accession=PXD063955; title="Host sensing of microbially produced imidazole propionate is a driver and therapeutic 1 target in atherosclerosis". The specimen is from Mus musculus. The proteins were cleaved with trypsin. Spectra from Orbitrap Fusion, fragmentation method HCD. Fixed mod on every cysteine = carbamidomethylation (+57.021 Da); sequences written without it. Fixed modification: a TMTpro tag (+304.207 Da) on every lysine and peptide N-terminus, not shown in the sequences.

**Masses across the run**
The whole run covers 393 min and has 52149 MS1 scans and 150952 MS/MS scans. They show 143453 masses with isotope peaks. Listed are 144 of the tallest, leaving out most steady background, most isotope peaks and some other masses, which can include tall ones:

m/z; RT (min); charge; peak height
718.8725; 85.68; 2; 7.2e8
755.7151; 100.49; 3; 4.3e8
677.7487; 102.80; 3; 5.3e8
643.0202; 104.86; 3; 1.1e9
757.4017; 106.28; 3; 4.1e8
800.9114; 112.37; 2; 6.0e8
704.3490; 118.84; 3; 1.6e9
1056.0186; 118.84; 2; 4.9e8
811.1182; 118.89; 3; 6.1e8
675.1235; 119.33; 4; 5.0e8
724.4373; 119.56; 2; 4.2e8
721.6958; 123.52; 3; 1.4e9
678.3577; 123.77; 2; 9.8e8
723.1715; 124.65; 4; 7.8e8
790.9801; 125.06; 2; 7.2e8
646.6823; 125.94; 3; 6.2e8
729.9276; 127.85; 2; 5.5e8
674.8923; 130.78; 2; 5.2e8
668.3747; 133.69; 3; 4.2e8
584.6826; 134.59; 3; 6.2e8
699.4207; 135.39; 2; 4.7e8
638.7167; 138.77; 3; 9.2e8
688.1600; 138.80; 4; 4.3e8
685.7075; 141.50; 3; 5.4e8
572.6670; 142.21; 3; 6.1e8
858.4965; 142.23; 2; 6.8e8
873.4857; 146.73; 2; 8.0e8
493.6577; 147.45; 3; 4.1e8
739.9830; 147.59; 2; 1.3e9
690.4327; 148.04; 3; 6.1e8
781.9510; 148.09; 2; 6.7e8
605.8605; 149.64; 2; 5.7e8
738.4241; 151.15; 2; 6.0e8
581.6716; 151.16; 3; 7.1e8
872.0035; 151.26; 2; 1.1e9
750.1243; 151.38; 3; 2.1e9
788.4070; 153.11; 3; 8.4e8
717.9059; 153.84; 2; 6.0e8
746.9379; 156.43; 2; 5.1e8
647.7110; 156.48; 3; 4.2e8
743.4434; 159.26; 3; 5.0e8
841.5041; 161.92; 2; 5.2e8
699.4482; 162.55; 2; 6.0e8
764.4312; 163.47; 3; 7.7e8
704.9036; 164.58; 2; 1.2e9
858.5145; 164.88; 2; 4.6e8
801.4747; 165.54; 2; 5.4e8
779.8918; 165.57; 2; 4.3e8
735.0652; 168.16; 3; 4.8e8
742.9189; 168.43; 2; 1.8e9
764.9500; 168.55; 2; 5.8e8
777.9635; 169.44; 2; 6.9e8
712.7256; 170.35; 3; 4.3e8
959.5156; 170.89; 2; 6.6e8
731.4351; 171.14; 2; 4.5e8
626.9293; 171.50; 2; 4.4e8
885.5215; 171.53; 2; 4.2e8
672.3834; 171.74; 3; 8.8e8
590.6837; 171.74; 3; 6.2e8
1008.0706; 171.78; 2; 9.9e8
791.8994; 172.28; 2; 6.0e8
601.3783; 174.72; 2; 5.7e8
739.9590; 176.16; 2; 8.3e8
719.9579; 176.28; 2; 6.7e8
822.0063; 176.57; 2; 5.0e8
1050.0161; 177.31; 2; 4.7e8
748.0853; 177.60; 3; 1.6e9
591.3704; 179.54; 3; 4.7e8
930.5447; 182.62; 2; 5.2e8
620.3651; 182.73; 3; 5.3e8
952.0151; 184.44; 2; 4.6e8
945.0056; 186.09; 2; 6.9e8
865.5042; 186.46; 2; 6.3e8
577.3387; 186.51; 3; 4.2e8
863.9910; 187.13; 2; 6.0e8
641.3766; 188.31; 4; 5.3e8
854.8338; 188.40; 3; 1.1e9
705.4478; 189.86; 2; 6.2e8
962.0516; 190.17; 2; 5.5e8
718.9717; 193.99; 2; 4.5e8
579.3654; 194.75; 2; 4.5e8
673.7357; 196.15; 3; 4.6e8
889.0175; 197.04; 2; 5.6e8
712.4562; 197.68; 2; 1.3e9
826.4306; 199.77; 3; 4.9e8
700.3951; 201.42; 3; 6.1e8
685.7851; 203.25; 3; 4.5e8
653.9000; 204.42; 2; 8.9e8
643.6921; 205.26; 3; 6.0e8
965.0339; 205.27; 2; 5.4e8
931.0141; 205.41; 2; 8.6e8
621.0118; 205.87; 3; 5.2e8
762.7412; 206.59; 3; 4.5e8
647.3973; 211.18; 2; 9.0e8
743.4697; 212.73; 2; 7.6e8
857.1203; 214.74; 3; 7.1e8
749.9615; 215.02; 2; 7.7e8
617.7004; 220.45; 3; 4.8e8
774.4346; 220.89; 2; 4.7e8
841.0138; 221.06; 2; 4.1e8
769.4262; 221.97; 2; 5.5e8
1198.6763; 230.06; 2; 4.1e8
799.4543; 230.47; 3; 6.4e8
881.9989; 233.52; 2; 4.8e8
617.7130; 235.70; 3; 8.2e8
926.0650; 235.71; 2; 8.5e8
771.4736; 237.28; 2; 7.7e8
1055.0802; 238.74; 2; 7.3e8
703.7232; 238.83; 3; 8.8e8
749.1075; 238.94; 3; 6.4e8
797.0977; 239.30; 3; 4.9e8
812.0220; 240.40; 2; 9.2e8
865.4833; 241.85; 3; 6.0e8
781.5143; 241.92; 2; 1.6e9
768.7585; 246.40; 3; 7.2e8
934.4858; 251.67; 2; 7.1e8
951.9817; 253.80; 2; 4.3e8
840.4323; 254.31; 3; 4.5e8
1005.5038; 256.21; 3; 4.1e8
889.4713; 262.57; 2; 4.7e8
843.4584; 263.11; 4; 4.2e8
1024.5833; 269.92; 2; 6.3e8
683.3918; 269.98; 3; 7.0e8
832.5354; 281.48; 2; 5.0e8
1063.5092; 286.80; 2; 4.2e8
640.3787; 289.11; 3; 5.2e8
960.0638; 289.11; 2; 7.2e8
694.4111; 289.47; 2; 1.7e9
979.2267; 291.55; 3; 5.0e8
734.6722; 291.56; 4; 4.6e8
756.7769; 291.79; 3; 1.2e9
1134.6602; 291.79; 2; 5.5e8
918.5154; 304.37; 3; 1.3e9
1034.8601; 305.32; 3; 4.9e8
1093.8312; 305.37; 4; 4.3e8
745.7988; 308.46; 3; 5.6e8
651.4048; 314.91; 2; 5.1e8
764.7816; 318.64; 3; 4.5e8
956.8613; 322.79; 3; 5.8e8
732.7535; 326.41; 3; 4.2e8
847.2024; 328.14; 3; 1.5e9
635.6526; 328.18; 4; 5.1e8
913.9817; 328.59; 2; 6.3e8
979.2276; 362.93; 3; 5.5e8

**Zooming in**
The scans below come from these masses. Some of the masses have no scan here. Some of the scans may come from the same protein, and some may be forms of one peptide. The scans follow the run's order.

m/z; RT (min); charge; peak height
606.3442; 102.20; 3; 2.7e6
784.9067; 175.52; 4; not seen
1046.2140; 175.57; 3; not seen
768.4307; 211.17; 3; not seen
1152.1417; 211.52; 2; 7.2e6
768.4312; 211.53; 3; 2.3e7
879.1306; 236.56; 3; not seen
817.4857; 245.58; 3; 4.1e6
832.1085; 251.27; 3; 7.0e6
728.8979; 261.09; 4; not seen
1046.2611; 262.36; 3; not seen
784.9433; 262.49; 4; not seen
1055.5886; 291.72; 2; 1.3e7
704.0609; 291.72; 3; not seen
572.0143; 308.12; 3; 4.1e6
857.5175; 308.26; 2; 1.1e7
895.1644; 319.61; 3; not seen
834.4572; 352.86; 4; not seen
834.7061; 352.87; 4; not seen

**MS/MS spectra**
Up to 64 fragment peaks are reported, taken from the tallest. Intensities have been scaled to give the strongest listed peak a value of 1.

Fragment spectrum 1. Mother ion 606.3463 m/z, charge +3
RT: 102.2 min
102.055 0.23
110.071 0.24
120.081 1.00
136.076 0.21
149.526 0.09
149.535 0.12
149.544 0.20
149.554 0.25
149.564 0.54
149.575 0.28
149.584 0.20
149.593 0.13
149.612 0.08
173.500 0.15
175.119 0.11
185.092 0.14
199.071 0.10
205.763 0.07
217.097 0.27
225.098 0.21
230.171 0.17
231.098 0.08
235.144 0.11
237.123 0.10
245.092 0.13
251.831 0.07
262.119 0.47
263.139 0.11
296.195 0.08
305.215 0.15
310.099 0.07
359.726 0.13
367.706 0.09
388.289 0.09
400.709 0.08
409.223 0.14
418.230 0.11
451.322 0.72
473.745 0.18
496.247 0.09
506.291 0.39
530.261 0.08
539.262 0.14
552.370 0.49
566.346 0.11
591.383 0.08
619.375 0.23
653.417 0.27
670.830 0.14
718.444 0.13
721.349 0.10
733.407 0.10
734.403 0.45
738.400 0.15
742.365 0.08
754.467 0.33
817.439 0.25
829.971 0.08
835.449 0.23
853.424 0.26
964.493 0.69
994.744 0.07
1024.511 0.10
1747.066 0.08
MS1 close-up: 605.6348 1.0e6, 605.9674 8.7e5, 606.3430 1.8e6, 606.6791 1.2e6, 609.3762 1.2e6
Best hit: SNLDTEVTTTK
Confidence in the match: 99%
Source protein: Dual E2 ubiquitin-conjugating enzyme/E3 ubiquitin-protein ligase BIRC6 (Birc6, O88738)
Assigned peaks:
immonium E: 102.055
cleaved tag: 305.215
y1: 451.322
b2: 506.291
y2: 552.370
a3: 591.383
b3: 619.375
y3: 653.417
b4: 734.403
y4: 754.467
b5-H2O: 817.439
b5: 835.449
b6: 964.493

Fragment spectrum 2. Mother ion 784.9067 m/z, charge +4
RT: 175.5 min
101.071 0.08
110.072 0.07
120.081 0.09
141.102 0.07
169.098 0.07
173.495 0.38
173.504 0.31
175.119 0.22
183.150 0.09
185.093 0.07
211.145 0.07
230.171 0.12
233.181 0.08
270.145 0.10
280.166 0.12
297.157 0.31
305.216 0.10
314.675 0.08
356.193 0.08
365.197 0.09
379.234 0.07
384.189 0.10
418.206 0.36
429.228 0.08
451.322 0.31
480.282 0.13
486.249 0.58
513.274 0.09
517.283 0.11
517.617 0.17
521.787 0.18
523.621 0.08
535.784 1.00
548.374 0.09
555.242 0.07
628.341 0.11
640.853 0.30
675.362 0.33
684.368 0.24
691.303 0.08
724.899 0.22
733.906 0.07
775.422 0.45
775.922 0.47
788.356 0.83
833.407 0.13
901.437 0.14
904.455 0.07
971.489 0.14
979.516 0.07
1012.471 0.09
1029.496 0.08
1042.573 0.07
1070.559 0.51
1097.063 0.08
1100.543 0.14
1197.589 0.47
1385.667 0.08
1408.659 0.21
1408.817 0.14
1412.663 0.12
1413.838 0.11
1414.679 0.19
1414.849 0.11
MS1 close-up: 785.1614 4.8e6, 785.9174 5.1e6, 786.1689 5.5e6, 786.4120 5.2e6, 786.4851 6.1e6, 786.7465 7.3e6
Best hit: GEHTQNVPLSVTLATSPAQLPSADGADR
Confidence in the match: 90%
Source protein: Dual E2 ubiquitin-conjugating enzyme/E3 ubiquitin-protein ligase BIRC6 (Birc6, O88738)
Assigned peaks:
immonium Q: 101.071
immonium H: 110.072
internal-PA-CO: 141.102
internal-PA: 169.098
y1: 175.119
internal-PL-CO: 183.150
internal-SP: 185.093
internal-PL: 211.145
internal-PAQ: 297.157
cleaved tag: 305.216
b3^2+: 314.675
b4-H2O^2+: 356.193
b4^2+: 365.197
internal-SPAQ: 384.189
y4: 418.206
b5^2+: 429.228
b6^2+: 486.249
b7^2+: 535.784
b3: 628.341
b9^2+: 640.853
b10-H2O^2+: 675.362
b10^2+: 684.368
y7: 691.303
b11-H2O^2+: 724.899
b11^2+: 733.906
b12-H2O^2+: 775.422
b12-H2O^2+ iso1: 775.922
y8: 788.356
y9: 901.437
b6: 971.489
y10-NH3: 1012.471
y10: 1029.496
b7: 1070.559
y11: 1100.543
y12: 1197.589
y14: 1385.667

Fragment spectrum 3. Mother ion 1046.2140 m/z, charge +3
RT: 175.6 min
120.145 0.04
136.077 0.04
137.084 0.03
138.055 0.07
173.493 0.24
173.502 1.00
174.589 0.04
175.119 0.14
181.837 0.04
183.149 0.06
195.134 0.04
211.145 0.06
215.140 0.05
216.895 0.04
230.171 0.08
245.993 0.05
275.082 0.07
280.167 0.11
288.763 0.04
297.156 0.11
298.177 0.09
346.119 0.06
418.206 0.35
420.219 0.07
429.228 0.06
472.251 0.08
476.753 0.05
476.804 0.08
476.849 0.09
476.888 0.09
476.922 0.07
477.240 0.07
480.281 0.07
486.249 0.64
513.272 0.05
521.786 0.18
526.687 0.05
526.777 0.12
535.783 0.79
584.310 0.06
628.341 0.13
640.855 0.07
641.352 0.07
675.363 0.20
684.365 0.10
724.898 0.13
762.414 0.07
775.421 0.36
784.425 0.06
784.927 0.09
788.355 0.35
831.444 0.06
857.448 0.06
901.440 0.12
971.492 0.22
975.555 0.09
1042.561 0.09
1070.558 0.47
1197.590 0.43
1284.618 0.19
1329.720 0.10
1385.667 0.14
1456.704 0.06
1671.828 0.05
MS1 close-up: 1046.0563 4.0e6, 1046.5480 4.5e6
The same neutral mass as scan 2, in a different charge state and at about the same time. Recurring here: scan 2's b9^2+, b10^2+, y1, y4, y8, y9, y12 and y14.
Best hit: GEHTQNVPLSVTLATSPAQLPSADGADR
Confidence in the match: 99%
Source protein: Dual E2 ubiquitin-conjugating enzyme/E3 ubiquitin-protein ligase BIRC6 (Birc6, O88738)
Assigned peaks:
y1: 175.119
internal-PL-CO: 183.149
internal-PL: 211.145
internal-TL: 215.140
internal-PLS-H2O: 280.167
internal-PAQ: 297.156
internal-PLS: 298.177
y4: 418.206
b5-H2O^2+: 420.219
b5^2+: 429.228
b6-H2O^2+: 477.240
b6^2+: 486.249
b7-H2O^2+: 526.777
b7^2+: 535.783
b8^2+: 584.310
b3: 628.341
b9^2+: 640.855
b9^2+ iso1: 641.352
b10-H2O^2+: 675.363
b10^2+: 684.365
b11-H2O^2+: 724.898
b12-H2O^2+: 775.421
b12^2+: 784.425
b12^2+ iso1: 784.927
y8: 788.355
b5: 857.448
y9: 901.440
b6: 971.492
a7: 1042.561
b7: 1070.558
y12: 1197.590
y13: 1284.618
y14: 1385.667
y15: 1456.704

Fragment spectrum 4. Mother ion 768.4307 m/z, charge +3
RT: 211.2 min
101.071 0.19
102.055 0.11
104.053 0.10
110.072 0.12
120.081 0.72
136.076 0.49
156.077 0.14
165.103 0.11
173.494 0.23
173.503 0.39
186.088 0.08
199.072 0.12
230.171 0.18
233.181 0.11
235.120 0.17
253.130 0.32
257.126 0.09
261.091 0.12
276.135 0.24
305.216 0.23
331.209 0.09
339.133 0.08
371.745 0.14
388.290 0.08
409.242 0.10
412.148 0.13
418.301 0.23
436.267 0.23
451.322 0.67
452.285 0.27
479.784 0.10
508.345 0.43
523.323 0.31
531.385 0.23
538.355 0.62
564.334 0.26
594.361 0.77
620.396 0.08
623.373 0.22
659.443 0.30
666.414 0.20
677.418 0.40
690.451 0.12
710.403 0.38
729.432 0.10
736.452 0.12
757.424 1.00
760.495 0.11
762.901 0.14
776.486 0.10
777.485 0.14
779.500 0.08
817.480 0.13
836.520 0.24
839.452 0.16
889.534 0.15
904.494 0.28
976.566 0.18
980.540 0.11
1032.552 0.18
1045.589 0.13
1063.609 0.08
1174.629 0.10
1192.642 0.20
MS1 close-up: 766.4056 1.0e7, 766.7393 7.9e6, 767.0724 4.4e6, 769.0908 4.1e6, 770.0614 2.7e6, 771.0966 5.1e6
Best hit: LLQTESSEFQGLQSK
Confidence in the match: 99%
Source protein: Inhibitor of nuclear factor kappa-B kinase-interacting protein (Ikbip, Q9DBZ1)
Assigned peaks:
immonium Q: 101.071
immonium E: 102.055
immonium F: 120.081
cleaved tag: 305.216
b1: 418.301
y1: 451.322
b2: 531.385
y2: 538.355
b3: 659.443
y3: 666.414
b4: 760.495
y4: 779.500
y5: 836.520
b5: 889.534
b6: 976.566
b7-H2O: 1045.589
b7: 1063.609
b8-H2O: 1174.629
b8: 1192.642
Probable second peptide in the scan: EAIQAYSESLMSPAAK (3+, m/z 768.75): y4 690.451, y5 777.485, b5 817.480, b6 980.540

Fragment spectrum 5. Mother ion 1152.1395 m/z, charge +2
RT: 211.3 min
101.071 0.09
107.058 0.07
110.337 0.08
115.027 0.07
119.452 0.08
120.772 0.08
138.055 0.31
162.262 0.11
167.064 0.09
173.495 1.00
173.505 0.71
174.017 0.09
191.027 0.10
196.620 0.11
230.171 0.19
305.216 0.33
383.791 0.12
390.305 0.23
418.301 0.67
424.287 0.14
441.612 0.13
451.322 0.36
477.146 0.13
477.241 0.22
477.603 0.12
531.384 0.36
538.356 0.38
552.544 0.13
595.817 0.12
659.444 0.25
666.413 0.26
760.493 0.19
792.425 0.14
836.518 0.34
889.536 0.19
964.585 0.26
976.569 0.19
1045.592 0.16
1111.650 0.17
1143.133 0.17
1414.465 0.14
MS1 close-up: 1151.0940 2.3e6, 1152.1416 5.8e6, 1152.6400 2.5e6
Same neutral mass as scan 4, in a different charge state and at about the same time. Shared peaks include that scan's b3, b4, b5, b6, y1, y2, y3 and y5.
Best hit: LLQTESSEFQGLQSK
Confidence in the match: 99%
Source protein: Inhibitor of nuclear factor kappa-B kinase-interacting protein (Ikbip, Q9DBZ1)
Assigned peaks:
immonium Q: 101.071
cleaved tag: 305.216
a1: 390.305
b1: 418.301
y1: 451.322
b2: 531.384
y2: 538.356
b3: 659.444
y3: 666.413
b4: 760.493
y5: 836.518
b5: 889.536
y6: 964.585
b6: 976.569
b7-H2O: 1045.592
y7: 1111.650
parent-H2O^2+: 1143.133

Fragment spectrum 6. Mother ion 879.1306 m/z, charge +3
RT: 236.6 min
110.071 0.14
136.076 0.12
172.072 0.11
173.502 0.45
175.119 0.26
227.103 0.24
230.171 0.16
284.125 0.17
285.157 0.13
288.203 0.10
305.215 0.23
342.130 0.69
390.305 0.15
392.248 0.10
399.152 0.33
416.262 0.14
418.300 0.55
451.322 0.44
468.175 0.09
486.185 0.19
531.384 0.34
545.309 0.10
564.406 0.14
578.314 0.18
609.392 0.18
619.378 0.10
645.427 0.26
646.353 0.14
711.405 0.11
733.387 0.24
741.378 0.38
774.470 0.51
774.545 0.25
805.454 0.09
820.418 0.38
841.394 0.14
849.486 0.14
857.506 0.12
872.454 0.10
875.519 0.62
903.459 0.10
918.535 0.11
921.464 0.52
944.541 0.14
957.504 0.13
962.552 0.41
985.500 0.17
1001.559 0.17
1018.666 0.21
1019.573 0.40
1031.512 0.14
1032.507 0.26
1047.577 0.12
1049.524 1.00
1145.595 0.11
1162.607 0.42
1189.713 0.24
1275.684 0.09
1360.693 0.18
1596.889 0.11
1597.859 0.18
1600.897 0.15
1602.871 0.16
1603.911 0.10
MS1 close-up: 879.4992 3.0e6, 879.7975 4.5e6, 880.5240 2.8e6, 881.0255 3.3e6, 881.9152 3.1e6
Best hit: LLNETSGPEDLIQTSSTEQLR
Confidence in the match: 99%
Source protein: Dual E2 ubiquitin-conjugating enzyme/E3 ubiquitin-protein ligase BIRC6 (Birc6, O88738)
Assigned peaks:
y1: 175.119
internal-PE: 227.103
internal-GPE: 284.125
y2: 288.203
cleaved tag: 305.215
internal-PED: 342.130
a1: 390.305
internal-GPED: 399.152
y3: 416.262
b1: 418.300
b2: 531.384
y4: 545.309
b3: 645.427
y5: 646.353
y6: 733.387
b4: 774.470
y7: 820.418
b5-H2O: 857.506
b5: 875.519
y8-H2O: 903.459
y8: 921.464
b6-H2O: 944.541
b6: 962.552
b7-H2O: 1001.559
b7: 1019.573
y9-H2O: 1031.512
y9-NH3: 1032.507
y9: 1049.524
y10: 1162.607
y11: 1275.684
b10: 1360.693
Probable second peptide in the scan: SGEYPFPLIK (2+, m/z 880.02): y1 451.322, y2 564.406, b3 578.314, b4 741.378, y4 774.545, b6 985.500, y6 1018.666

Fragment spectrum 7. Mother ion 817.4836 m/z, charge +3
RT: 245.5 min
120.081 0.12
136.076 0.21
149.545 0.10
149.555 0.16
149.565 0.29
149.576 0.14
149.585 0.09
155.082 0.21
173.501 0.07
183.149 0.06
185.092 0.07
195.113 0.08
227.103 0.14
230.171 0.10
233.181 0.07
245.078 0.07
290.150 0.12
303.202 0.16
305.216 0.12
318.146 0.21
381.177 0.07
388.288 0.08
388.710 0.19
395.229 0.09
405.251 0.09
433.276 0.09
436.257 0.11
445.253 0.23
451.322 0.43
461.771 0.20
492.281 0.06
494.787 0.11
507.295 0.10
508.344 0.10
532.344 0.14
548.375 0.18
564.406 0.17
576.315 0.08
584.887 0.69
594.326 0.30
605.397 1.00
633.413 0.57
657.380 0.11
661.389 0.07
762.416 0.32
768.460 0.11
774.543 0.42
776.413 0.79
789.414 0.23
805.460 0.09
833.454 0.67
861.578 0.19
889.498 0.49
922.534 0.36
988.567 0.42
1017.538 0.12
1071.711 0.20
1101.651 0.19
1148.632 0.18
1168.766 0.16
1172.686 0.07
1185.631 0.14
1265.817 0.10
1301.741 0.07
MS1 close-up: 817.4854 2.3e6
Best hit: MASPAAPSPAPPPISPIIK
Confidence in the match: 99%
Source protein: Cdc42 effector protein 1 (Cdc42ep1, Q91W92)
Assigned peaks:
cleaved tag: 305.216
internal-PPIS: 395.229
internal-PPPI: 405.251
b1: 436.257
y1: 451.322
internal-PPPIS: 492.281
b2: 507.295
y2: 564.406
b3-H2O: 576.315
y8^2+: 584.887
b3: 594.326
y9^2+: 633.413
b5: 762.416
y4: 774.543
a6: 805.460
b6: 833.454
y5: 861.578
b8: 1017.538
y7: 1071.711
y8: 1168.766
b10: 1185.631
y9: 1265.817
Probable second peptide in the scan: GAVEDLVLAEPEPGYPGK (3+, m/z 817.12): b2 433.276, y2 508.344, b3 532.344, y3 605.397, b4 661.389, y4 768.460, b5 776.413, b6 889.498, y6 922.534, b7 988.567, b8 1101.651, y8 1148.632, b9 1172.686

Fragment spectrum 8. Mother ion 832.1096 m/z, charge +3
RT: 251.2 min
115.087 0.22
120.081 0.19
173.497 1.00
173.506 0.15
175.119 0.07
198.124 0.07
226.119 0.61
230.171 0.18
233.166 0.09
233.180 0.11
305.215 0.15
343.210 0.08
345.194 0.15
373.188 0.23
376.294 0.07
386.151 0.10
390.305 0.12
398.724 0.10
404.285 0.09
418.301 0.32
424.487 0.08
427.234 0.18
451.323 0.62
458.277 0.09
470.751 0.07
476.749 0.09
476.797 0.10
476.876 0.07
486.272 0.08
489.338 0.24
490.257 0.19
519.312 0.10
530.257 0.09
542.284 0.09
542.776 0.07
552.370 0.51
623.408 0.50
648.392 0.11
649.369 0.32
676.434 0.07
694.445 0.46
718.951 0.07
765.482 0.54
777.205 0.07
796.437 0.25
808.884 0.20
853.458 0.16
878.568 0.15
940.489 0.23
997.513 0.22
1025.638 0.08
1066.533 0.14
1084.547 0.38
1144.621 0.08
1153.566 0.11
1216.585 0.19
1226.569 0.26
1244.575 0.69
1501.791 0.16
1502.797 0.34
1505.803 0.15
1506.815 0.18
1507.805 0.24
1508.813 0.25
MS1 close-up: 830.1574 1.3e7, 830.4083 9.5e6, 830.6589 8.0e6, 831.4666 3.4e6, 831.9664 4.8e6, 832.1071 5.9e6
Best hit: IACFGSGSCPQFLAAATK
Confidence in the match: 99%
Source protein: Dual E2 ubiquitin-conjugating enzyme/E3 ubiquitin-protein ligase BIRC6 (Birc6, O88738)
Assigned peaks:
immonium F: 120.081
internal-PQ-CO: 198.124
internal-PQ: 226.119
cleaved tag: 305.215
internal-PQF: 373.188
internal-CPQ: 386.151
a1: 390.305
b1: 418.301
y1: 451.323
internal-PQFL: 486.272
b2: 489.338
y2: 552.370
y3: 623.408
b3: 649.369
y4-H2O: 676.434
y4: 694.445
y5: 765.482
b4: 796.437
b5: 853.458
y6: 878.568
b6: 940.489
b7: 997.513
y7: 1025.638
b8-H2O: 1066.533
b8: 1084.547
a9: 1216.585
b9-H2O: 1226.569
b9: 1244.575

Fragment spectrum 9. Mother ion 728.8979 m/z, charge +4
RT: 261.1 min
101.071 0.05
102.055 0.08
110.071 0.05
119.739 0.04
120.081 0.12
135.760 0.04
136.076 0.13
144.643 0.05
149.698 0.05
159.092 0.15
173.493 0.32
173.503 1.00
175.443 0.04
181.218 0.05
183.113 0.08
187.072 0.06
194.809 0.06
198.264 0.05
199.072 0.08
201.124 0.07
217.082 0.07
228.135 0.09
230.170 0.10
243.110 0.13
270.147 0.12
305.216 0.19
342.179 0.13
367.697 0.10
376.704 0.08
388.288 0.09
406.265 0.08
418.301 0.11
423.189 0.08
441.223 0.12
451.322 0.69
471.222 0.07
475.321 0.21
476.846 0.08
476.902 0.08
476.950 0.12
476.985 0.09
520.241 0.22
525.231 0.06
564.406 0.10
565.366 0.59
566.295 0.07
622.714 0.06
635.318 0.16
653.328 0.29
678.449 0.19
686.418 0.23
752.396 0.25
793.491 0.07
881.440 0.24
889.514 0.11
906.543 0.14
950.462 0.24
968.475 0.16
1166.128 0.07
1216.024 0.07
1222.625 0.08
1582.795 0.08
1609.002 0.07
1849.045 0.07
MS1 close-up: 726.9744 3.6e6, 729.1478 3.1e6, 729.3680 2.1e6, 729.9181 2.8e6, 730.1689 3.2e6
Best hit: TCSVESLSAINQVEALNNLNK
Confidence in the match: 99%
Source protein: Dual E2 ubiquitin-conjugating enzyme/E3 ubiquitin-protein ligase BIRC6 (Birc6, O88738)
Assigned peaks:
immonium Q: 101.071
immonium E: 102.055
cleaved tag: 305.216
internal-NQV: 342.179
b1: 406.265
y1: 451.322
internal-NQVE: 471.222
y2: 565.366
b2: 566.295
b3-H2O: 635.318
b3: 653.328
y3: 678.449
b4: 752.396
b5: 881.440
y5-NH3: 889.514
y5: 906.543
b6-H2O: 950.462
b6: 968.475

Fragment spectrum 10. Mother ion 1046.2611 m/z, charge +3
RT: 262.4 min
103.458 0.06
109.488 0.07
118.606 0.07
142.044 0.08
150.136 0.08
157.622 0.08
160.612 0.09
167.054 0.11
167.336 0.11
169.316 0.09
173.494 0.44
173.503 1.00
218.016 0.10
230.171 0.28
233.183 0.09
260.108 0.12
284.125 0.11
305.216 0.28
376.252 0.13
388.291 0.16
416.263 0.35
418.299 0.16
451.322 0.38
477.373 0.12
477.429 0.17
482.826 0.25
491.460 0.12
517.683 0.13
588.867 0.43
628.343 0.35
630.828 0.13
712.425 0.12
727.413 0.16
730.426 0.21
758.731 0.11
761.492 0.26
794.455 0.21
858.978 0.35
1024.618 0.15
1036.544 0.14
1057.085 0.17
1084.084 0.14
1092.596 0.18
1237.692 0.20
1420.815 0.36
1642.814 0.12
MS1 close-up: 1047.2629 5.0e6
Best hit: AGVKPDAPDQEPEGLALLVPDIQR
Confidence in the match: 90%
Source protein: Dual E2 ubiquitin-conjugating enzyme/E3 ubiquitin-protein ligase BIRC6 (Birc6, O88738)
Assigned peaks:
internal-PDA: 284.125
cleaved tag: 305.216
b1: 376.252
y3: 416.263
b4^2+: 482.826
b6^2+: 588.867
y5: 628.343
y6: 727.413
b9^2+: 730.426
b10^2+: 794.455
b11^2+: 858.978
y9: 1024.618
b15^2+: 1057.085
b16-NH3^2+: 1084.084
b16^2+: 1092.596
y13: 1420.815

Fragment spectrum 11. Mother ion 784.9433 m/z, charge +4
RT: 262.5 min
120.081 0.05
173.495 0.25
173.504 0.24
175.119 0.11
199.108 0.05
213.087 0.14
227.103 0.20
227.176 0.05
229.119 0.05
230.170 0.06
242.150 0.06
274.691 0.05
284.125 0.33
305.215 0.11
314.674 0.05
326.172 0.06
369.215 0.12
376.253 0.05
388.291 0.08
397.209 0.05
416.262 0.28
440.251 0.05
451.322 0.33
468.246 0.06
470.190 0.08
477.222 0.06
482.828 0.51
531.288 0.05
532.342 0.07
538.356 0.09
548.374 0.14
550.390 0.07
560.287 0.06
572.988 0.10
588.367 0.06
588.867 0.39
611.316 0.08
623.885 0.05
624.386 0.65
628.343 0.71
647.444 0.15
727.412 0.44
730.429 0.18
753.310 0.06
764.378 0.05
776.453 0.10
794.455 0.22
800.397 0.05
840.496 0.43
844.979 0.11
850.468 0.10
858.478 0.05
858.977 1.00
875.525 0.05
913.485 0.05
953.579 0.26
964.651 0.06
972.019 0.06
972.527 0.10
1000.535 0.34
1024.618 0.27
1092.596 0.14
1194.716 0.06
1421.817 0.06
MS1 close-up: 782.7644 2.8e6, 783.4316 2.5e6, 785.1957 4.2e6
The same neutral mass as scan 10, in a different charge state and at about the same time. Recurring here: that scan's b9^2+, b10^2+, b11^2+, b16^2+, y3, y5, y6 and y9.
Best hit: AGVKPDAPDQEPEGLALLVPDIQR
Confidence in the match: 99%
Source protein: Dual E2 ubiquitin-conjugating enzyme/E3 ubiquitin-protein ligase BIRC6 (Birc6, O88738)
Assigned peaks:
y1: 175.119
internal-EP-CO: 199.108
internal-PD: 213.087
internal-EP: 227.103
internal-LL: 227.176
internal-DI: 229.119
internal-IQ: 242.150
internal-PDA: 284.125
cleaved tag: 305.215
y5^2+: 314.674
internal-PDI: 326.172
b1: 376.253
internal-PEGL: 397.209
y3: 416.262
internal-PEGLA: 468.246
internal-PDQE: 470.190
b4^2+: 482.828
y4: 531.288
b3: 532.342
b6^2+: 588.867
y5-NH3: 611.316
b7^2+: 624.386
y5: 628.343
y6: 727.412
b9^2+: 730.429
b10^2+: 794.455
y7: 840.496
b11-NH3^2+: 850.468
b11^2+: 858.977
y8: 953.579
b4: 964.651
b13^2+: 972.019
b13^2+ iso1: 972.527
b14^2+: 1000.535
y9: 1024.618
b16^2+: 1092.596
y11: 1194.716

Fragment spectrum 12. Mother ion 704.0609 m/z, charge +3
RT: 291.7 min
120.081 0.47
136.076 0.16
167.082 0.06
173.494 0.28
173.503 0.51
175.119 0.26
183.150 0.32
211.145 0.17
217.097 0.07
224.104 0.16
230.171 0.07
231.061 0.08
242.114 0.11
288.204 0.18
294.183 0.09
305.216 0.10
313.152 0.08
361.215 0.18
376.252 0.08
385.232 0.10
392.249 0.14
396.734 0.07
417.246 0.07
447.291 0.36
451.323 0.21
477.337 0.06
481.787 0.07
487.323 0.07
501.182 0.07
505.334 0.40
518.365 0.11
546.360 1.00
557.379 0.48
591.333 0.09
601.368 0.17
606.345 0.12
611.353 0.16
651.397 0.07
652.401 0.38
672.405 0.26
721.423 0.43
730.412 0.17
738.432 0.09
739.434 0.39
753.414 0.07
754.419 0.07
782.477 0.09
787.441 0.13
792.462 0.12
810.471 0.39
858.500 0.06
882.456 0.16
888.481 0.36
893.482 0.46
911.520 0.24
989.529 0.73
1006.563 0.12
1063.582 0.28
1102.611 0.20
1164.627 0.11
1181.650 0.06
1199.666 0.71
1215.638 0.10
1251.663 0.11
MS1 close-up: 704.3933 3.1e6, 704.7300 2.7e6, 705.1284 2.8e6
Best hit: SLFSATPLTTDDGVLLR
Confidence in the match: 99%
Source protein: Dual E2 ubiquitin-conjugating enzyme/E3 ubiquitin-protein ligase BIRC6 (Birc6, O88738)
Assigned peaks:
immonium F: 120.081
y1: 175.119
internal-PL-CO: 183.150
internal-PL: 211.145
internal-DD: 231.061
y2: 288.204
cleaved tag: 305.216
b1: 392.249
a2: 477.337
b2-H2O: 487.323
b2: 505.334
y5: 557.379
y11-H2O^2+: 591.333
b3: 652.401
y6: 672.405
b4-H2O: 721.423
b4: 739.434
a5: 782.477
b5-H2O: 792.462
b5: 810.471
y8: 888.481
b6: 911.520
y9: 989.529
y10: 1102.611
y11-H2O: 1181.650
y11: 1199.666
Probable second peptide in the scan: AAVPSGASTGIYEALELR (3+, m/z 703.72): y3 417.246, b2 447.291, b3 546.360, y5 601.368, y6 730.412, b7 858.500, y8 1006.563, y9 1063.582, y10 1164.627, y11 1251.663

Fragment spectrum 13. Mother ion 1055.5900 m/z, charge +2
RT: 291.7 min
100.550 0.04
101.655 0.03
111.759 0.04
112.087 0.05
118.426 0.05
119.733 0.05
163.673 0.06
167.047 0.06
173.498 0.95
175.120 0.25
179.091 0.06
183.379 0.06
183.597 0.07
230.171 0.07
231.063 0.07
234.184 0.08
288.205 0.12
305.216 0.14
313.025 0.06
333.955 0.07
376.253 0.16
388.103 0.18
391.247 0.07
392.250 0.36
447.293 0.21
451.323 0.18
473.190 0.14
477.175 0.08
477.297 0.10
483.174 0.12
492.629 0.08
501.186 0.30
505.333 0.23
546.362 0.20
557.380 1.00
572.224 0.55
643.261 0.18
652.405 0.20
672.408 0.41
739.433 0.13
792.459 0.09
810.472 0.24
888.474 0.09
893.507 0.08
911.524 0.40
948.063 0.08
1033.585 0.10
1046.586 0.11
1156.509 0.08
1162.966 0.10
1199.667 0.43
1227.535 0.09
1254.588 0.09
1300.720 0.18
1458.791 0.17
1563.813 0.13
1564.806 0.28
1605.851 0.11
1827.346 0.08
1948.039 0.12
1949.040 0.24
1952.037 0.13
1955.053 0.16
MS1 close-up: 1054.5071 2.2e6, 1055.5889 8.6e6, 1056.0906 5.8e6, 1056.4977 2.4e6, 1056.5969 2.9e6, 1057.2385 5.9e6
Same neutral mass as scan 12, at another charge and at about the same time. Shared peaks include scan 12's b5, b6, y1, y2, y5, y6, y8 and y11.
Best hit: SLFSATPLTTDDGVLLR
Confidence in the match: 99%
Source protein: Dual E2 ubiquitin-conjugating enzyme/E3 ubiquitin-protein ligase BIRC6 (Birc6, O88738)
Assigned peaks:
immonium R-NH3: 112.087
y1: 175.120
internal-DD: 231.063
y2: 288.205
cleaved tag: 305.216
b1: 392.250
b2: 505.333
y5: 557.380
b3: 652.405
y6: 672.408
b4: 739.433
b5-H2O: 792.459
b5: 810.472
y8: 888.474
b6-H2O: 893.507
b6: 911.524
parent-H2O^2+: 1046.586
y11: 1199.667
y12: 1300.720
y14: 1458.791
y15: 1605.851

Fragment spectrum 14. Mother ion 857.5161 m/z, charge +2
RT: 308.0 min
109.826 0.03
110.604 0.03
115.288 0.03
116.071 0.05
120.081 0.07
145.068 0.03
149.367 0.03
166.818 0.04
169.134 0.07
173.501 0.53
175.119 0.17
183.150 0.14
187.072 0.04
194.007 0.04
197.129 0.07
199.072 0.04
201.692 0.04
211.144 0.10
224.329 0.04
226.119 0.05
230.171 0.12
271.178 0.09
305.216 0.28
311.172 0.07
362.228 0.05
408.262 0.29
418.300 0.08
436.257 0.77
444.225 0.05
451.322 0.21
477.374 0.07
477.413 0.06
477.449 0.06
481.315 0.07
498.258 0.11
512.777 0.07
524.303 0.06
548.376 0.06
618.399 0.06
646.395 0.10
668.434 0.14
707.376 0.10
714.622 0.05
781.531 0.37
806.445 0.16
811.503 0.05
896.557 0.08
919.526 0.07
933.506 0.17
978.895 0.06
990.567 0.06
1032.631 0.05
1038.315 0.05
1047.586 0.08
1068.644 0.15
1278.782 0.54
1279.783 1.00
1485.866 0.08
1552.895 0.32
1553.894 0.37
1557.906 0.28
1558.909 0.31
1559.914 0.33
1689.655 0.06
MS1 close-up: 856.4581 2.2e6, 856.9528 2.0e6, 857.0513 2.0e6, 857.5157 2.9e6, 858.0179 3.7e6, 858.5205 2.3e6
Best hit: MPITADLVAPILR
Confidence in the match: 99%
Source protein: Dual E2 ubiquitin-conjugating enzyme/E3 ubiquitin-protein ligase BIRC6 (Birc6, O88738)
Assigned peaks:
y1: 175.119
y2-NH3: 271.178
cleaved tag: 305.216
a1: 408.262
b1: 436.257
y4-NH3: 481.315
internal-PITAD: 498.258
a3: 618.399
b3: 646.395
y7: 781.531
y8: 896.557
b6: 933.506
y10: 1068.644
y12: 1278.782

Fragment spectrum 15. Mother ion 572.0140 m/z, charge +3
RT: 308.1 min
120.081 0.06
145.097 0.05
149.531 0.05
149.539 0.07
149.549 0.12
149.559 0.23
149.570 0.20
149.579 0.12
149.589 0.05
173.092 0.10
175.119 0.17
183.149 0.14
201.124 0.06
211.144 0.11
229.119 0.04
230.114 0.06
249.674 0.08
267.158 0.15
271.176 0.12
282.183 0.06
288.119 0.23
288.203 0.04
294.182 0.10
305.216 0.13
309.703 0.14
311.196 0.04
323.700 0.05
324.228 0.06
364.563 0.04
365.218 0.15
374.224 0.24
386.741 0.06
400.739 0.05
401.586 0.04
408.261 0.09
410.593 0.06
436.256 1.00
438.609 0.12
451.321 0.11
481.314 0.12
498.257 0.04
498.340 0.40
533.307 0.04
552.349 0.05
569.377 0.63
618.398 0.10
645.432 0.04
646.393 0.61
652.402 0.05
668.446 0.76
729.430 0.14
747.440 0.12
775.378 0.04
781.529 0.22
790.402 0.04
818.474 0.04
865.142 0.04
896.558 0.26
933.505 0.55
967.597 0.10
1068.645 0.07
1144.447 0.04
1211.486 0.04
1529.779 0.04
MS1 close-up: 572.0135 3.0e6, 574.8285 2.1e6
The same neutral mass as scan 14, in a different charge state and at about the same time. Shared peaks include scan 14's b1, b3, b6, y1, y7, y8 and y10.
Best hit: MPITADLVAPILR
Confidence in the match: 99%
Source protein: Dual E2 ubiquitin-conjugating enzyme/E3 ubiquitin-protein ligase BIRC6 (Birc6, O88738)
Assigned peaks:
internal-TA-CO: 145.097
internal-TA: 173.092
y1: 175.119
internal-PI-CO: 183.149
internal-DL-CO: 201.124
internal-PI: 211.144
internal-DL: 229.119
y4^2+: 249.674
y2-NH3: 271.176
internal-API: 282.183
internal-TAD: 288.119
y2: 288.203
cleaved tag: 305.216
internal-PIL: 324.228
a1: 408.261
b1: 436.256
y4-NH3: 481.314
internal-PITAD: 498.257
y4: 498.340
b2: 533.307
y5-NH3: 552.349
y5: 569.377
a3: 618.398
b3: 646.393
y6: 668.446
b4-H2O: 729.430
b4: 747.440
y7: 781.529
b5: 818.474
y8: 896.558
b6: 933.505
y9: 967.597
y10: 1068.645

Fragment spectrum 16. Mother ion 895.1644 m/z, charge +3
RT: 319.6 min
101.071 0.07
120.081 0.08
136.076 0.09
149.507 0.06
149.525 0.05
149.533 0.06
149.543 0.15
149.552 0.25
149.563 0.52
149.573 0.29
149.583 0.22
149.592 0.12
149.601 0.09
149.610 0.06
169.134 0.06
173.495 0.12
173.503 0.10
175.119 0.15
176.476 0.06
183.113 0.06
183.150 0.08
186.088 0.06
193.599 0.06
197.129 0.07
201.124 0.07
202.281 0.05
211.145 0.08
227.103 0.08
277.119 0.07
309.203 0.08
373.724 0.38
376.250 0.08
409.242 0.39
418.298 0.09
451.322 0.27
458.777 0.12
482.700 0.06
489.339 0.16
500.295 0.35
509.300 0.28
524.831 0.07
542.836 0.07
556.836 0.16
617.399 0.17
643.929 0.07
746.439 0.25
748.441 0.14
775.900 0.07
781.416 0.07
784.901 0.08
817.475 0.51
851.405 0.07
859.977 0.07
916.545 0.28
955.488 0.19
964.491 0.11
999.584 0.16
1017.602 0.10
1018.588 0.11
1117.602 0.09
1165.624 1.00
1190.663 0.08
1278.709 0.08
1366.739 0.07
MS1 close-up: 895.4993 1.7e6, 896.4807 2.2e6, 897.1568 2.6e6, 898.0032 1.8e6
Best hit: LAQEAVTLSTSLPLSSSSSVFVR
Confidence in the match: 99%
Source protein: Dual E2 ubiquitin-conjugating enzyme/E3 ubiquitin-protein ligase BIRC6 (Birc6, O88738)
Assigned peaks:
immonium Q: 101.071
immonium F: 120.081
y1: 175.119
b1: 418.298
b2: 489.339
b3: 617.399
b4: 746.439
y7: 781.416
b5: 817.475
b6: 916.545
y9: 955.488
b7-H2O: 999.584
b7: 1017.602
y11: 1165.624
y12: 1278.709

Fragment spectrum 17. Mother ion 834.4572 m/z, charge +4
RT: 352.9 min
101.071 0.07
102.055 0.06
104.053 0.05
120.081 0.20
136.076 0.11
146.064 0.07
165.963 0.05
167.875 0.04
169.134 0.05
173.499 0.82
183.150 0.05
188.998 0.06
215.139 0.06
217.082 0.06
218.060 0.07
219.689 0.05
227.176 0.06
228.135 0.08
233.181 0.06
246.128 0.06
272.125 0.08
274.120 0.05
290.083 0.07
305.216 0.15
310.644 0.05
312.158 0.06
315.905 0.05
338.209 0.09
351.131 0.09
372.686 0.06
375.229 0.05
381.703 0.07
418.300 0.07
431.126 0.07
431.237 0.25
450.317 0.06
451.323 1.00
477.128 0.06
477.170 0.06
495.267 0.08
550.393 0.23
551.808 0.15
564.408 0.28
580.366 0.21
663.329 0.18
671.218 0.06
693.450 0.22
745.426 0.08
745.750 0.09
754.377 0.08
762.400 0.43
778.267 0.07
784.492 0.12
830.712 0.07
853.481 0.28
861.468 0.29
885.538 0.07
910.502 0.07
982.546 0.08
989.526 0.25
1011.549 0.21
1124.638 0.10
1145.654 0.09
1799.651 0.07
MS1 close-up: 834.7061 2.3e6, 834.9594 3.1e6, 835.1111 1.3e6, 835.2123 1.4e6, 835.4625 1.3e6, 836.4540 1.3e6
Best hit: QDDVVQLELPVTEAQQLLSACIEK
Confidence in the match: 90%
Source protein: Dual E2 ubiquitin-conjugating enzyme/E3 ubiquitin-protein ligase BIRC6 (Birc6, O88738)
Assigned peaks:
immonium Q: 101.071
immonium E: 102.055
cleaved tag: 305.216
y1: 451.323
y2: 580.366
b3: 663.329
y3: 693.450
b4: 762.400
y4: 853.481
b5: 861.468
b6: 989.526
y6: 1011.549
y7: 1124.638

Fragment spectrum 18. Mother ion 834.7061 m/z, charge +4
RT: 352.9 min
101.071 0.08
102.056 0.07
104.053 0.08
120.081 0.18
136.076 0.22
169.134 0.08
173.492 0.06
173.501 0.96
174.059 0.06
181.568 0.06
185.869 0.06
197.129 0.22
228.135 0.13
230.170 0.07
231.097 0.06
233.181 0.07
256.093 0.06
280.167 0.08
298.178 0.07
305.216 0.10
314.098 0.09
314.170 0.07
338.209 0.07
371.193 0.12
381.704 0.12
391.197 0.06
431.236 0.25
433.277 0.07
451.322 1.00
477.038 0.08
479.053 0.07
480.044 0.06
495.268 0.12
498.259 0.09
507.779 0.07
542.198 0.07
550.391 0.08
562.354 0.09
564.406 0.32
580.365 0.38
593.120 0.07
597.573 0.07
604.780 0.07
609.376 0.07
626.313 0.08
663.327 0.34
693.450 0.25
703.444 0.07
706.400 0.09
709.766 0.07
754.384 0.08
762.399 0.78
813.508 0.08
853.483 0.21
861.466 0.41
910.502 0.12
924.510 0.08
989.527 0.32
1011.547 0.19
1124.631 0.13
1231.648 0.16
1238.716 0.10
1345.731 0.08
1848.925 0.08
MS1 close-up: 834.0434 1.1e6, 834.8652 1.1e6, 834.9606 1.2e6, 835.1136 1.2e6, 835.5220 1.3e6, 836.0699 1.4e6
Best hit: QDDVVQLELPVTEAQQLLSACIEK at M+1
Confidence in the match: 80%
Alternatives: QDDVVQLELPVTEAQ(deam)QLLSACIEK [10%]; QDDVVQLELPVTEAQQ(deam)LLSACIEK [10%]
A deamidated peptide is hard to tell from a heavier isotope of the unmodified one.
Source protein: Dual E2 ubiquitin-conjugating enzyme/E3 ubiquitin-protein ligase BIRC6 (Birc6, O88738)
Assigned peaks under the best match:
immonium Q: 101.071
immonium E: 102.056
internal-PV-CO: 169.134
internal-PV: 197.129
internal-VQ: 228.135
internal-TE: 231.097
internal-PVT-H2O: 280.167
internal-PVT: 298.178
cleaved tag: 305.216
internal-DVV: 314.170
internal-QLE: 371.193
b1: 433.277
y1: 451.322
internal-PVTEA: 498.259
y2-H2O: 562.354
y2: 580.365
internal-PVTEAQ: 626.313
b3: 663.327
y3: 693.450
b4: 762.399
y4: 853.483
b5: 861.466
y5: 924.510
b6: 989.527
y6: 1011.547
y7: 1124.631
b8: 1231.648

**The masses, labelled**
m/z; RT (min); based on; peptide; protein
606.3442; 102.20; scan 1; SNLDTEVTTTK; Birc6
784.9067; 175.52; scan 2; GEHTQNVPLSVTLATSPAQLPSADGADR; Birc6
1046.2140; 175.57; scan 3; GEHTQNVPLSVTLATSPAQLPSADGADR; Birc6
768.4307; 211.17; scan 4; LLQTESSEFQGLQSK; Ikbip
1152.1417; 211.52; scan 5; LLQTESSEFQGLQSK; Ikbip
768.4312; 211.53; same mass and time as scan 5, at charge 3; LLQTESSEFQGLQSK; Ikbip
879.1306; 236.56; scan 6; LLNETSGPEDLIQTSSTEQLR; Birc6
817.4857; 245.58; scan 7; MASPAAPSPAPPPISPIIK; Cdc42ep1
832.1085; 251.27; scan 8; IACFGSGSCPQFLAAATK; Birc6
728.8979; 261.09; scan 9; TCSVESLSAINQVEALNNLNK; Birc6
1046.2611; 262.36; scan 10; AGVKPDAPDQEPEGLALLVPDIQR; Birc6
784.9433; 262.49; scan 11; AGVKPDAPDQEPEGLALLVPDIQR; Birc6
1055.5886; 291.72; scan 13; SLFSATPLTTDDGVLLR; Birc6
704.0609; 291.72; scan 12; SLFSATPLTTDDGVLLR; Birc6
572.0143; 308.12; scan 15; MPITADLVAPILR; Birc6
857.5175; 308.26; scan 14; MPITADLVAPILR; Birc6
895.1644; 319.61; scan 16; LAQEAVTLSTSLPLSSSSSVFVR; Birc6
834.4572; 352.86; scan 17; QDDVVQLELPVTEAQQLLSACIEK; Birc6
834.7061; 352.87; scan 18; QDDVVQLELPVTEAQQLLSACIEK at M+1 (uncertain); Birc6

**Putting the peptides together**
- Scans 1, 2, 3, 6, 8, 9, 10, 11, 12, 13, 14, 15, 16, 17 and 18: 10 peptides of Dual E2 ubiquitin-conjugating enzyme/E3 ubiquitin-protein ligase BIRC6 (Birc6, O88738). These scans cover residues 160-183, 363-408, 754-774, 2018-2038, 2324-2334, 3699-3711, 4243-4259, 4485-4508 and 4603-4625 of its 4882 residues.